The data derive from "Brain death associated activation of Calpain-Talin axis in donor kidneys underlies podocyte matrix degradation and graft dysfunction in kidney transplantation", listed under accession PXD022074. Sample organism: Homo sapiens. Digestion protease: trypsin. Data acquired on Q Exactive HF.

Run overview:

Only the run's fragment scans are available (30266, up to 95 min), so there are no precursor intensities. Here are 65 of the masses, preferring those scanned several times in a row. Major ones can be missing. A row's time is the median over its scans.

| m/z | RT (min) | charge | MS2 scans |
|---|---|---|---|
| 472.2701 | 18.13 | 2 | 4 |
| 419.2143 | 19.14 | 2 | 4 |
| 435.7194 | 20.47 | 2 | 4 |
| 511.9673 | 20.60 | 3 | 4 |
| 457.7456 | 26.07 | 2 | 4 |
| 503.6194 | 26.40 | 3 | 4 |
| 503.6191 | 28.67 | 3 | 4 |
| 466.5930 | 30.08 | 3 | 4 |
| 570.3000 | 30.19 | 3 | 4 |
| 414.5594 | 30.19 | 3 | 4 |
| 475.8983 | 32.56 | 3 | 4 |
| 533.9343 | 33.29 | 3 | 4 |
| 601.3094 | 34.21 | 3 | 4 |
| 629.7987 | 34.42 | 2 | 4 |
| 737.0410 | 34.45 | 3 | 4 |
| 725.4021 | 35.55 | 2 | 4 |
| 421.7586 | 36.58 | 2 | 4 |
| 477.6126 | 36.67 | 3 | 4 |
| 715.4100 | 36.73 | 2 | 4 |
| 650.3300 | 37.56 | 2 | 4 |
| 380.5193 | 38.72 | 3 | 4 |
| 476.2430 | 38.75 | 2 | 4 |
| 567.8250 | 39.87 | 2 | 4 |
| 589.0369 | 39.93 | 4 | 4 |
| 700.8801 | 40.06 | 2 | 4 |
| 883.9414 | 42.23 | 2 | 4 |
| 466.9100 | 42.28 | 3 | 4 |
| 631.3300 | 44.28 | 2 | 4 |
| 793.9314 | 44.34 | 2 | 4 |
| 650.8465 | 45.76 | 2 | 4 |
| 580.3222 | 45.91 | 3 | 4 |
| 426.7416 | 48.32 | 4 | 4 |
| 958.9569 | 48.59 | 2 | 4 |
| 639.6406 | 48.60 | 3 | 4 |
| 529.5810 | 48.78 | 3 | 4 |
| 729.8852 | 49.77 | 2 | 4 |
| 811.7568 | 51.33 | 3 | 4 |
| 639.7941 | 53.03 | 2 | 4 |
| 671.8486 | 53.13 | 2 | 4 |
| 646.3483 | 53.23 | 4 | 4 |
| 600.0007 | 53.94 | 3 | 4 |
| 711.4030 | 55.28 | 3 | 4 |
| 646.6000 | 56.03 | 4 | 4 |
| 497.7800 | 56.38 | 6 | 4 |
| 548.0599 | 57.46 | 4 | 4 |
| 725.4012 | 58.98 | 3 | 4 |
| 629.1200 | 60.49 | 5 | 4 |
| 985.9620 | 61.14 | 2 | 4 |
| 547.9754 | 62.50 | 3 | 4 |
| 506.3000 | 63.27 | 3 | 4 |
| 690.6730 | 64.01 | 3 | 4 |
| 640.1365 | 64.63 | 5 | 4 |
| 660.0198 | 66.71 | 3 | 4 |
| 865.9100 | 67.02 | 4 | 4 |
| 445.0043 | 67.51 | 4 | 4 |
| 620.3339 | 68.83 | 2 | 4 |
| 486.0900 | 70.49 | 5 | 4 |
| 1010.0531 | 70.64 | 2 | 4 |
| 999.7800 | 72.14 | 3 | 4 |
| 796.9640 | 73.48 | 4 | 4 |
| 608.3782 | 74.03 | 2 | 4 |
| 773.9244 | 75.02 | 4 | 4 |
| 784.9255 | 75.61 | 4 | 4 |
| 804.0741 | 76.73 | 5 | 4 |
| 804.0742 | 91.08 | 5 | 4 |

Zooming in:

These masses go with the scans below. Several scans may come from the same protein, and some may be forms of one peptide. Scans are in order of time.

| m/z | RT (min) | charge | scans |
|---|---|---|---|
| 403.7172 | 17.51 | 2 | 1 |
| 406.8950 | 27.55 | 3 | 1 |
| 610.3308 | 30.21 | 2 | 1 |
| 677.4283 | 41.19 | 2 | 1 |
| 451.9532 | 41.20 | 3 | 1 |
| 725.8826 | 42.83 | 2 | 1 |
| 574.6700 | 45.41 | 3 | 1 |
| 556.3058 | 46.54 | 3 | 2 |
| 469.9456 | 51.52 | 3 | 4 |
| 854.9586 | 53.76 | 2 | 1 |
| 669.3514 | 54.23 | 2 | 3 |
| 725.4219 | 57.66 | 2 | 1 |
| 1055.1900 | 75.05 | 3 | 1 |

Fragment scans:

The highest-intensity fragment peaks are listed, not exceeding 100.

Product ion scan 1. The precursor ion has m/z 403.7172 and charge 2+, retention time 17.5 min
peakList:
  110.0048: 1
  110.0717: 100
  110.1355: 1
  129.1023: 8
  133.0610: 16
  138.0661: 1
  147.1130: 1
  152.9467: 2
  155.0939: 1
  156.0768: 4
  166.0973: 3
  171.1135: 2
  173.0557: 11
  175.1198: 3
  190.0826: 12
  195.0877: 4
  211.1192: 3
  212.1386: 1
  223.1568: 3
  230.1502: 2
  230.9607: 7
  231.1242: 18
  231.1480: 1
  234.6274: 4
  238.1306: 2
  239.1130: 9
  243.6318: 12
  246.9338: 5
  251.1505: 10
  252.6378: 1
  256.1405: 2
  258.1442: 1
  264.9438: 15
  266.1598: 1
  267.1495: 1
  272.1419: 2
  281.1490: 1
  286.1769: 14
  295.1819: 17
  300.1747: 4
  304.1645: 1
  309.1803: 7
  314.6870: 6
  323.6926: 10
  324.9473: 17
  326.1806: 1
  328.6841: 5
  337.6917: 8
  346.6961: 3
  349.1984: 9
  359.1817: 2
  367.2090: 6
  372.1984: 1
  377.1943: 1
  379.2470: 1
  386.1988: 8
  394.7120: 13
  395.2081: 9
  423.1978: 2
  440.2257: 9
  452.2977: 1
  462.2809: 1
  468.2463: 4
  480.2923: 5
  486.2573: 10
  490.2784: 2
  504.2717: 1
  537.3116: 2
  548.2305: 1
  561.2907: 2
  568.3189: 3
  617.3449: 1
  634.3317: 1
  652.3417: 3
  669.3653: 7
Candidate sequences: {"HTKHLGN": 0.99}
Identified fragments: 110.0717 imm. H | 133.0610 y1 | 171.1135 internal LG | 173.0557 y2-NH3 | 190.0826 y2 | 211.1192 a2 | 212.1386 internal TK-H2O | 223.1568 internal HL-CO | 230.1502 internal TK | 239.1130 b2 | 243.6318 b4-H2O++ | 251.1505 internal HL | 252.6378 b4++ | 266.1598 internal KH | 300.1747 b5-H2O++ | 309.1803 b5++ | 326.1806 y6-H2O++ | 328.6841 b6-H2O++ | 337.6917 b6++ | 349.1984 b3-H2O | 367.2090 b3 | 379.2470 internal KHL | 394.7120 p-H2O++ | 395.2081 p-NH3++ | 423.1978 y4-NH3 | 440.2257 y4 | 480.2923 internal TKHL | 486.2573 b4-H2O | 504.2717 b4 | 568.3189 y5 | 617.3449 b5 | 652.3417 y6-NH3 | 669.3653 y6

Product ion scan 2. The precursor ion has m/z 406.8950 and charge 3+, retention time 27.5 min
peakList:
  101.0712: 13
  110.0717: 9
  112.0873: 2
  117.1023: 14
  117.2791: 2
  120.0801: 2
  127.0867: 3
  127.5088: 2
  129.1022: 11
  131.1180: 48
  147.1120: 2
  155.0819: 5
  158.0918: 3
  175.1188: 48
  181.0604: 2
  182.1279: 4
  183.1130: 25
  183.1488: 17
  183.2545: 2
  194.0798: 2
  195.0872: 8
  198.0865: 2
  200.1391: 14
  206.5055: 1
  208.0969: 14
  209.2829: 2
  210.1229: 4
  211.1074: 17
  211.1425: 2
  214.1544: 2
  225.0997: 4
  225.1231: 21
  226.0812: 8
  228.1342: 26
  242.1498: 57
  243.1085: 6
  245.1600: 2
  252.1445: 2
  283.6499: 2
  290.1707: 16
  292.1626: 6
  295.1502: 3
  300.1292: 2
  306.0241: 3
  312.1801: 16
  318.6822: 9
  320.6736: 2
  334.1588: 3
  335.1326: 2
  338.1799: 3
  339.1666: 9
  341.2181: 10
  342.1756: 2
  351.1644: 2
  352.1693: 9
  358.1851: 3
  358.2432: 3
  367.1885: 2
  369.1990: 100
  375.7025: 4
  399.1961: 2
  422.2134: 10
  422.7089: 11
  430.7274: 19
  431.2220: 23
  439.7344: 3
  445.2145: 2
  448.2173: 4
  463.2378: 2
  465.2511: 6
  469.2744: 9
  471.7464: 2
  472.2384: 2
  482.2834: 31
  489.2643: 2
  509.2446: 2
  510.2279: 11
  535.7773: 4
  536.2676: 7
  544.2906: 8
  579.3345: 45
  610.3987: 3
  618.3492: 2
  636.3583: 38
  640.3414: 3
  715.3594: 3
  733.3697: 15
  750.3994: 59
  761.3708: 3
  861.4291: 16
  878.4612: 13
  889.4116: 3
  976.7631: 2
Candidate sequences: {"LQVQNGPIGHR": 0.99}
Identified fragments: 101.0712 imm. Q | 110.0717 imm. H | 112.0873 imm. R-NH3 | 127.0867 internal GP-CO | 155.0819 internal GP | 158.0918 y1-NH3 | 175.1188 y1 | 183.1488 internal PI-CO | 195.0872 internal GH | 200.1391 internal QV-CO | 211.1425 internal PI | 214.1544 a2 | 225.1231 b2-NH3 | 228.1342 internal QV | 242.1498 b2 | 243.1085 internal QN | 290.1707 y5++ | 295.1502 y2-NH3 | 300.1292 internal QNG | 312.1801 y2 | 318.6822 y6++ | 341.2181 b3 | 342.1756 internal VQN | 352.1693 y3-NH3 | 367.1885 y7-NH3++ | 369.1990 y3 | 375.7025 y7++ | 399.1961 internal VQNG | 431.2220 y8-NH3++ | 439.7344 y8++ | 465.2511 y4-NH3 | 469.2744 b4 | 482.2834 y4 | 489.2643 y9++ | 579.3345 y5 | 636.3583 y6 | 640.3414 b6 | 733.3697 y7-NH3 | 750.3994 y7 | 861.4291 y8-NH3 | 878.4612 y8

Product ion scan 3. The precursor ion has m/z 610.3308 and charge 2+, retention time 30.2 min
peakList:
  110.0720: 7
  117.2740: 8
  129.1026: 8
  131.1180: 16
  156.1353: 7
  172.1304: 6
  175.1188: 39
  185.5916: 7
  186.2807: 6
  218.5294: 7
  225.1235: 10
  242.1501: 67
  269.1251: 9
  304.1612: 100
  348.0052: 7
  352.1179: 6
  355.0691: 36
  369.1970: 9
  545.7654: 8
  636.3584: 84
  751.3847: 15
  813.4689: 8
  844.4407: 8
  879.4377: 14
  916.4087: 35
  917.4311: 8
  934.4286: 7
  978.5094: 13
Relative to scan 2, this peptide measures about 0.98 Da heavier. Shared peaks include that scan's b2, y1, y3 and y6. Shifted by that mass: scan 2's y7 to 751.3847, y8 to 879.4377.
Candidate sequences: {"LQVQN(deam)GPIGHR": 0.99}
Identified fragments: 110.0720 imm. H | 175.1188 y1 | 225.1235 b2-NH3 | 242.1501 b2 | 369.1970 y3 | 636.3584 y6 | 751.3847 y7 | 879.4377 y8 | 978.5094 y9

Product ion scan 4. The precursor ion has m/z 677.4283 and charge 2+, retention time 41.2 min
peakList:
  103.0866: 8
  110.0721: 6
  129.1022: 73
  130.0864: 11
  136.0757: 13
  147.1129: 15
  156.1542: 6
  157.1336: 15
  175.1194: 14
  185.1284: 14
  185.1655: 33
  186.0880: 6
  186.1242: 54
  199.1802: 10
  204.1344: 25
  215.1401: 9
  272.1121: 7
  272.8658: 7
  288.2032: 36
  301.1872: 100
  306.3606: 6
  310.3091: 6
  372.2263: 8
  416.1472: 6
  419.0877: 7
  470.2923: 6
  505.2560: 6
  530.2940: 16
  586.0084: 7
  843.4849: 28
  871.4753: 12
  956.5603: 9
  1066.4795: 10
Candidate sequences: {"VLGKITLVSAAPGK": 0.99}
Identified fragments: 129.1022 y1-H2O | 130.0864 y1-NH3 | 147.1129 y1 | 185.1655 a2 | 186.1242 y2-H2O | 204.1344 y2 | 215.1401 internal IT | 301.1872 y3 | 372.2263 y4 | 530.2940 y6

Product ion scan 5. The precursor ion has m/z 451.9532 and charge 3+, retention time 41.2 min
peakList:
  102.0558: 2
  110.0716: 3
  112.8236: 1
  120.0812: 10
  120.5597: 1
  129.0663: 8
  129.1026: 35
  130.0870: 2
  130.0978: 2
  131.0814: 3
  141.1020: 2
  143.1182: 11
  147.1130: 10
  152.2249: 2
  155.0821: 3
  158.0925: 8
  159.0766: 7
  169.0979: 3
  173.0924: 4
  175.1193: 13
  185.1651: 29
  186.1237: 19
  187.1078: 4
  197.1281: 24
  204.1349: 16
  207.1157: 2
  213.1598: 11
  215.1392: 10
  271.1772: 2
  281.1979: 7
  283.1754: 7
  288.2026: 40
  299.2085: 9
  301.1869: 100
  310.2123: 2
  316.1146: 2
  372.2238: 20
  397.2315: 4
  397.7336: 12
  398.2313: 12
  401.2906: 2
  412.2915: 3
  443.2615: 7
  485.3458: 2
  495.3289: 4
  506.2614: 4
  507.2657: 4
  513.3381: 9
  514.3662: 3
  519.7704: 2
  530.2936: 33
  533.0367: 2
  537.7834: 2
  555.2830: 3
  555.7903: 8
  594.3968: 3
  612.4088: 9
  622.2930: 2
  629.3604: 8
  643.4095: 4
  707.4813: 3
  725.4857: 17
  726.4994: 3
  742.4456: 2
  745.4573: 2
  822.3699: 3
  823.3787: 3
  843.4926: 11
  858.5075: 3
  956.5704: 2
The same neutral mass as scan 4, at another charge and at about the same time. The peaks in common include that scan's y1, y2, y3, y4 and y6.
Candidate sequences: {"VLGKITLVSAAPGK": 0.99}
Identified fragments: 129.1026 y1-H2O | 130.0870 y1-NH3 | 131.0814 internal SA-CO | 141.1020 internal AP-CO | 147.1130 y1 | 155.0821 internal PG | 159.0766 internal SA | 169.0979 internal AP | 185.1651 a2 | 186.1237 y2-H2O | 187.1078 y2-NH3 | 197.1281 internal IT-H2O | 204.1349 y2 | 213.1598 b2 | 215.1392 internal IT | 283.1754 y3-H2O | 299.2085 internal LGK | 301.1869 y3 | 372.2238 y4 | 412.2915 internal LGKI | 443.2615 y5 | 530.2936 y6 | 594.3968 b6-H2O | 612.4088 b6 | 629.3604 y7 | 707.4813 b7-H2O | 725.4857 b7 | 742.4456 y8 | 843.4926 y9 | 956.5704 y10

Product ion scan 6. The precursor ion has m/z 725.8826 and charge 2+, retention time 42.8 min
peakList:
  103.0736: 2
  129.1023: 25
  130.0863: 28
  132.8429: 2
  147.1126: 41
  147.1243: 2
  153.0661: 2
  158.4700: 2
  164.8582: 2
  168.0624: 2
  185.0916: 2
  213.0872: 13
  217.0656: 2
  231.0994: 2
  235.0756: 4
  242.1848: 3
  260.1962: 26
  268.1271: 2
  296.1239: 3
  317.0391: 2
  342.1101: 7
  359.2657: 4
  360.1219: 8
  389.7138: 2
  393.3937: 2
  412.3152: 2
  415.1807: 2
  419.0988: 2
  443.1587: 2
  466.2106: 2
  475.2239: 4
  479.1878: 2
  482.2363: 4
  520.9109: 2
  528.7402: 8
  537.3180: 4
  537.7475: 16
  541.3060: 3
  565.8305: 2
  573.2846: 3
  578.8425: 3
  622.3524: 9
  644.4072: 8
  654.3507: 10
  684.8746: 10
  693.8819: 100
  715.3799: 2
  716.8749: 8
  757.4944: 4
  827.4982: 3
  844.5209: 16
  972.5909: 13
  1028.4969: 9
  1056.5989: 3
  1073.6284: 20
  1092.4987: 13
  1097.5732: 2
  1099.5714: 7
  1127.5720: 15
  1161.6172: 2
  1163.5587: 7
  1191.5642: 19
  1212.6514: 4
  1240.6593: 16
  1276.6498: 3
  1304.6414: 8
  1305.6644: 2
Candidate sequences: {"(ac)-TSM(ox)TQSLREVIK": 0.99}
Identified fragments: 129.1023 y1-H2O | 130.0863 y1-NH3 | 147.1126 y1 | 213.0872 b2-H2O | 217.0656 internal SM(ox)-H2O | 231.0994 b2 | 235.0756 internal SM(ox) | 242.1848 y2-H2O | 260.1962 y2 | 359.2657 y3 | 360.1219 b3-H2O | 415.1807 b4-CH4SO | 479.1878 b4 | 482.2363 b8++ | 537.3180 y9++ | 537.7475 b9-H2O++ | 622.3524 y11-CH4SO++ | 644.4072 y5 | 654.3507 y11++ | 693.8819 p-CH4SO++ | 716.8749 p-H2O++ | 757.4944 y6 | 827.4982 y7-NH3 | 844.5209 y7 | 972.5909 y8 | 1028.4969 b9-CH4SO | 1056.5989 y9-NH3 | 1073.6284 y9 | 1092.4987 b9 | 1127.5720 b10-CH4SO | 1191.5642 b10 | 1276.6498 a11 | 1304.6414 b11

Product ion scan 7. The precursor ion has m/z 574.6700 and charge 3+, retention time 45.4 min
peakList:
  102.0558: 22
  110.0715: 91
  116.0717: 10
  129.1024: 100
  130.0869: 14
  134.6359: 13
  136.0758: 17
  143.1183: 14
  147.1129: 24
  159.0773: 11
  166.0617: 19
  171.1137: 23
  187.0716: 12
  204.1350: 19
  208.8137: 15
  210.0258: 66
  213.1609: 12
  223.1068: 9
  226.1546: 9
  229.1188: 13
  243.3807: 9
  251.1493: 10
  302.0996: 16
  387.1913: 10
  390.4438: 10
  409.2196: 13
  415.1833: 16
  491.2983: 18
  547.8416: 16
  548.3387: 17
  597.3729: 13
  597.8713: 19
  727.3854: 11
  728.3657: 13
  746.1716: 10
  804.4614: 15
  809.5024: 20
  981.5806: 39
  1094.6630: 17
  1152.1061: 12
Candidate sequences: {"LGEDIVITAHVLKQGK picked at isotope +1": 0.99}
Identified fragments: 102.0558 imm. E | 110.0715 imm. H | 129.1024 y1-H2O | 130.0869 y1-NH3 | 143.1183 a2 | 147.1129 y1 | 159.0773 internal GE-CO | 171.1137 b2 | 187.0716 internal GE | 204.1350 y2 | 213.1609 internal IV | 229.1188 internal DI | 302.0996 internal GED | 387.1913 a4 | 409.2196 internal TAHV | 415.1833 b4 | 491.2983 y9++ | 547.8416 y10++ | 548.3387 y10++ isotope | 597.3729 y11++ | 597.8713 y11++ isotope | 804.4614 y15++ | 809.5024 y7 | 981.5806 y9 | 1094.6630 y10

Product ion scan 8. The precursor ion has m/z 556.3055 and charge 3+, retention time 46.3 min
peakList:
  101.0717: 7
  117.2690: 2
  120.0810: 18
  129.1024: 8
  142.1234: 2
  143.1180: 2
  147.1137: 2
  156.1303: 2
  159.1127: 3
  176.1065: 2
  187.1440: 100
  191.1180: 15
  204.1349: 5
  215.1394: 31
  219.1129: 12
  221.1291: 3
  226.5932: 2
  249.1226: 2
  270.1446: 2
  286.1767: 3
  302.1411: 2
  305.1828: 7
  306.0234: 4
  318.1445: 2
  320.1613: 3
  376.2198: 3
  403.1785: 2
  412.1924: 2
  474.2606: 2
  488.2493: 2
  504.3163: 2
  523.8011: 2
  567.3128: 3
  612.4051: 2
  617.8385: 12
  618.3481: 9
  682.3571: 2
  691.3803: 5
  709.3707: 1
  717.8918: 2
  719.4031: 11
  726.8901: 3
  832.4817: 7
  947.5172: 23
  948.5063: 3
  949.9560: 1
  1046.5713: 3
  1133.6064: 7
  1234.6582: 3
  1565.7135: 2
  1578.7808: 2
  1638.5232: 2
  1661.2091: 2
Candidate sequences: {"TLAFTSVDLTNKATGK": 0.99}
Identified fragments: 120.0810 imm. F | 129.1024 y1-H2O | 147.1137 y1 | 187.1440 a2 | 191.1180 internal AF-CO | 204.1349 y2 | 215.1394 b2 | 219.1129 internal AF | 221.1291 internal FT-CO | 249.1226 internal FT | 286.1767 b3 | 305.1828 y3 | 320.1613 internal AFT | 376.2198 y4 | 474.2606 y9++ | 504.3163 y5 | 523.8011 y10++ | 567.3128 y11++ | 617.8385 y12++ | 618.3481 y6 | 682.3571 y13-H2O++ | 691.3803 y13++ | 717.8918 y14-H2O++ | 719.4031 y7 | 726.8901 y14++ | 832.4817 y8 | 947.5172 y9 | 948.5063 b9 | 1046.5713 y10 | 1133.6064 y11 | 1234.6582 y12

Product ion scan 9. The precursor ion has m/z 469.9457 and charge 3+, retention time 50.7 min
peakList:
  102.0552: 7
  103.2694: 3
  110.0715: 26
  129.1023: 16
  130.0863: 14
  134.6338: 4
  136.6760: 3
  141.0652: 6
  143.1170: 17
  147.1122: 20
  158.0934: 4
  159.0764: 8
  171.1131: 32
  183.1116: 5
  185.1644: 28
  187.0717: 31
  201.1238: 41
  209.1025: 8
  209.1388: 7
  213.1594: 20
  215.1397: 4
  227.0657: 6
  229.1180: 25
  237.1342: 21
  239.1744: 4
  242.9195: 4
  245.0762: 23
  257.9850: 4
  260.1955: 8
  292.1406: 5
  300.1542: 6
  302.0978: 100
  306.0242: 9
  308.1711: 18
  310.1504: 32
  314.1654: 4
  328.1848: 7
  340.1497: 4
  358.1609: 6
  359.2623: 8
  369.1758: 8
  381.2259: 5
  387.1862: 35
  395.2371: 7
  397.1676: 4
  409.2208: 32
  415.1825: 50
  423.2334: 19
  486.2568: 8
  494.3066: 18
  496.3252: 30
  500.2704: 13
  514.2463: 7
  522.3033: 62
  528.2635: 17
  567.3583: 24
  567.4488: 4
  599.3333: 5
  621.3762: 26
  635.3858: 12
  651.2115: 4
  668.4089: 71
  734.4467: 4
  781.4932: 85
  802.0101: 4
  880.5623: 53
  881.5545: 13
Candidate sequences: {"LGEDIVITAHVLK": 0.99}
Identified fragments: 102.0552 imm. E | 110.0715 imm. H | 129.1023 y1-H2O | 130.0863 y1-NH3 | 143.1170 a2 | 147.1122 y1 | 171.1131 b2 | 260.1955 y2 | 292.1406 internal TAH-H2O | 300.1542 b3 | 302.0978 internal GED | 308.1711 internal AHV | 310.1504 internal TAH | 328.1848 internal DIV | 340.1497 internal EDI-H2O | 358.1609 internal EDI | 359.2623 y3 | 387.1862 a4 | 397.1676 b4-H2O | 409.2208 internal TAHV | 415.1825 b4 | 423.2334 internal ITAH | 496.3252 y4 | 500.2704 a5 | 528.2635 b5 | 567.3583 y5 | 668.4089 y6 | 781.4932 y7 | 880.5623 y8

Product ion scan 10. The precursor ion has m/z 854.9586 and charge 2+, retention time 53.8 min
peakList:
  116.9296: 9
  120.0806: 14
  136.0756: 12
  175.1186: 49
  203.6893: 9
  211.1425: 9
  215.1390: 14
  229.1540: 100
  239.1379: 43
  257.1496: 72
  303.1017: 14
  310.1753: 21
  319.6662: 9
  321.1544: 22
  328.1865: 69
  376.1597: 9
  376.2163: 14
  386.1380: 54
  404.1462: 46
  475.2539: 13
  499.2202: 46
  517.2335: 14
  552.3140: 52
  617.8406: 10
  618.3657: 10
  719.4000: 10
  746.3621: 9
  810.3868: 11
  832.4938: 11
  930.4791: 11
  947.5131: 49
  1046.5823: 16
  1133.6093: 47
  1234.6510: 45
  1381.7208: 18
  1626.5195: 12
Relative to scan 8, this peptide measures about 42.01 Da heavier. The peaks in common include that scan's y4, y7, y8, y9, y10, y11, y12 and y12++. Moved by the same mass: that scan's b2 to 257.1496, b3 to 328.1865.
Candidate sequences: {"(ac)-TLAFTSVDLTNKATGK": 0.85, "other": 0.15}
Identified fragments: 120.0806 imm. F | 215.1390 internal LT | 229.1540 a2 | 239.1379 b2-H2O | 257.1496 b2 | 310.1753 b3-H2O | 328.1865 b3 | 376.2163 y4 | 475.2539 b4 | 617.8406 y12++ | 618.3657 y6 | 719.4000 y7 | 832.4938 y8 | 930.4791 y9-NH3 | 947.5131 y9 | 1046.5823 y10 | 1133.6093 y11 | 1234.6510 y12 | 1381.7208 y13

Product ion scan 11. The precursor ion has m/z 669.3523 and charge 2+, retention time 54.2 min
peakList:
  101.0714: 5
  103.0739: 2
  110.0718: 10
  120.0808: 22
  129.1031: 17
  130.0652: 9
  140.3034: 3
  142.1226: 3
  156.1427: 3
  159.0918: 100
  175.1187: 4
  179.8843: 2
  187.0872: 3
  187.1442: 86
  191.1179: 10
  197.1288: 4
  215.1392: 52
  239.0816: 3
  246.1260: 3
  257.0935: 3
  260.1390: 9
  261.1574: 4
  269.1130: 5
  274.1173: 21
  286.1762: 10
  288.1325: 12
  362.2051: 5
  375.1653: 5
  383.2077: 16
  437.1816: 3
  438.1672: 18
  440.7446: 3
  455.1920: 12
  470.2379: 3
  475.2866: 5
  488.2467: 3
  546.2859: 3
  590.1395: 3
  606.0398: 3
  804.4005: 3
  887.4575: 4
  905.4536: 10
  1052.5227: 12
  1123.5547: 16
Against scan 8, this peptide measures about 329.20 Da lighter. Recurring here: scan 8's b2 and b3. Shifted by that mass: scan 8's y11 to 804.4005 (y7 here), y12 to 905.4536 (y8 here).
Candidate sequences: {"TLAFTS(fo)VDLTNK": 0.80, "other": 0.20}
Identified fragments: 120.0808 imm. F | 129.1031 y1-H2O | 187.1442 a2 | 197.1288 b2-H2O | 215.1392 b2 | 261.1574 y2 | 286.1762 b3 | 362.2051 y3 | 475.2866 y4 | 804.4005 y7 | 887.4575 y8-H2O | 905.4536 y8 | 1052.5227 y9 | 1123.5547 y10

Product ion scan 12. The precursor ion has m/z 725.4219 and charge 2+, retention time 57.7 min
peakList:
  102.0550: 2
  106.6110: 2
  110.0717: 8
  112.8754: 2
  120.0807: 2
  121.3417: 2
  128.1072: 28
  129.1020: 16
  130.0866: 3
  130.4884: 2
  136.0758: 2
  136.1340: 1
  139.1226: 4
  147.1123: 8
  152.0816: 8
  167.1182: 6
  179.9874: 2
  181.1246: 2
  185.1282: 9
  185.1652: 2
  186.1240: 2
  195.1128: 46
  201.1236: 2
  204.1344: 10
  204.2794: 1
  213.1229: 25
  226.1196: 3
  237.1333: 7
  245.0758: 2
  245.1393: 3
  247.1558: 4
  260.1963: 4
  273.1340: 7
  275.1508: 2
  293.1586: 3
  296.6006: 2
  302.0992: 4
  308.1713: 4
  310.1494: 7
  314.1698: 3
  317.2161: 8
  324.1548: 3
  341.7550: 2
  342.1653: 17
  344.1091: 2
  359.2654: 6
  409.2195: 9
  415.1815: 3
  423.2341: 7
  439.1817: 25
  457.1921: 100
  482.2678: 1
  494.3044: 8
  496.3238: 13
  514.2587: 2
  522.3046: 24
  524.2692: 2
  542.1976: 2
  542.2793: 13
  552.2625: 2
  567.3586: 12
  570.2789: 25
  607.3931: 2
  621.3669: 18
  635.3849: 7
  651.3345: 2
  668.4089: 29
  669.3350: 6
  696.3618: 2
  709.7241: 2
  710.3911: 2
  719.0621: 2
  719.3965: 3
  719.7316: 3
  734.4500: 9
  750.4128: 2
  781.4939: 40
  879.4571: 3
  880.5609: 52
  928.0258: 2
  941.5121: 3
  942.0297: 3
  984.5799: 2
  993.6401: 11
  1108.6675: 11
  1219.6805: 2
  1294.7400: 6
Compared with scan 9, this peptide measures about 42.01 Da heavier. The peaks in common include scan 9's y1, y2, y3, y4, y5, y6, y7 and y8. Shifted by that mass: that scan's b2 to 213.1229, b3 to 342.1653, b4 to 457.1921, b5 to 570.2789.
Candidate sequences: {"(ac)-LGEDIVITAHVLK": 0.85, "other": 0.15}
Identified fragments: 102.0550 imm. E | 110.0717 imm. H | 128.1072 a1 | 129.1020 y1-H2O | 130.0866 y1-NH3 | 147.1123 y1 | 185.1282 a2 | 195.1128 b2-H2O | 213.1229 b2 | 237.1333 internal HV | 245.0758 internal ED | 260.1963 y2 | 302.0992 internal GED | 308.1713 internal AHV | 310.1494 internal TAH | 314.1698 a3 | 324.1548 b3-H2O | 342.1653 b3 | 359.2654 y3 | 409.2195 internal TAHV | 415.1815 internal GEDI | 423.2341 internal ITAH | 439.1817 b4-H2O | 457.1921 b4 | 496.3238 y4 | 542.2793 a5 | 552.2625 b5-H2O | 567.3586 y5 | 570.2789 b5 | 651.3345 b6-H2O | 668.4089 y6 | 669.3350 b6 | 781.4939 y7 | 880.5609 y8 | 993.6401 y9 | 1108.6675 y10 | 1294.7400 y12

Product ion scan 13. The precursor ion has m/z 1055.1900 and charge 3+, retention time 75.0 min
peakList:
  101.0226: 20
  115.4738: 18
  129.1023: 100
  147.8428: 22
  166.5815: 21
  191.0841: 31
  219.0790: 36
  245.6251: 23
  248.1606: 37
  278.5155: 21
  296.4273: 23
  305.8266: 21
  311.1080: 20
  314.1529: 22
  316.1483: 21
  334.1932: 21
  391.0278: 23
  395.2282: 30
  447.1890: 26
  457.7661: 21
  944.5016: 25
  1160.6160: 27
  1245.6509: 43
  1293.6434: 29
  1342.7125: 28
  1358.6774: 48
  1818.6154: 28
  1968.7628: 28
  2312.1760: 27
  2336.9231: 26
Candidate sequences: {"MSLDPADLTHDTTGLTAKELEALDEVFTK picked at isotope +2": 0.60, "other": 0.40}
Identified fragments: 129.1023 y1-H2O | 191.0841 a2 | 219.0790 b2 | 248.1606 y2 | 314.1529 b3-H2O | 316.1483 internal SLD | 395.2282 y3 | 447.1890 b4 | 1293.6434 y11

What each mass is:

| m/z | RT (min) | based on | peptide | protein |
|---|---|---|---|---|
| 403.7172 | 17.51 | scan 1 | HTKHLGN | ACOT13 |
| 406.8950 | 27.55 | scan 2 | LQVQNGPIGHR | SYNJ2BP |
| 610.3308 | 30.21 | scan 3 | LQVQN(deam)GPIGHR | SYNJ2BP |
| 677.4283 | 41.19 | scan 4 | VLGKITLVSAAPGK | ACOT13 |
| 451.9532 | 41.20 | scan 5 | VLGKITLVSAAPGK | ACOT13 |
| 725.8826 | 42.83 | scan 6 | (ac)-TSM(ox)TQSLREVIK | ACOT13 |
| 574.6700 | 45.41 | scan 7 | LGEDIVITAHVLKQGK picked at isotope +1 | ACOT13 |
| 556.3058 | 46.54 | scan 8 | TLAFTSVDLTNKATGK | ACOT13 |
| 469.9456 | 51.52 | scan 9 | LGEDIVITAHVLK | ACOT13 |
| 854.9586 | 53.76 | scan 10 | (ac)-TLAFTSVDLTNKATGK | ACOT13 |
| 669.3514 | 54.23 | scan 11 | TLAFTS(fo)VDLTNK (uncertain) | ACOT13, if the peptide is right |
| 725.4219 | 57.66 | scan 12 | (ac)-LGEDIVITAHVLK | ACOT13 |
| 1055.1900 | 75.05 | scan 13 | MSLDPADLTHDTTGLTAKELEALDEVFTK picked at isotope +2 (uncertain) | NENF, if the peptide is right |

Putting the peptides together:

- Scans 1, 4, 5, 6, 7, 8, 9, 10 and 12: 6 peptides of Acyl-coenzyme A thioesterase 13 (ACOT13, Q9NPJ3). These scans cover residues 2-13, 24-37, 96-127 and 134-140 of its 140 residues. Scan 11 may belong here too.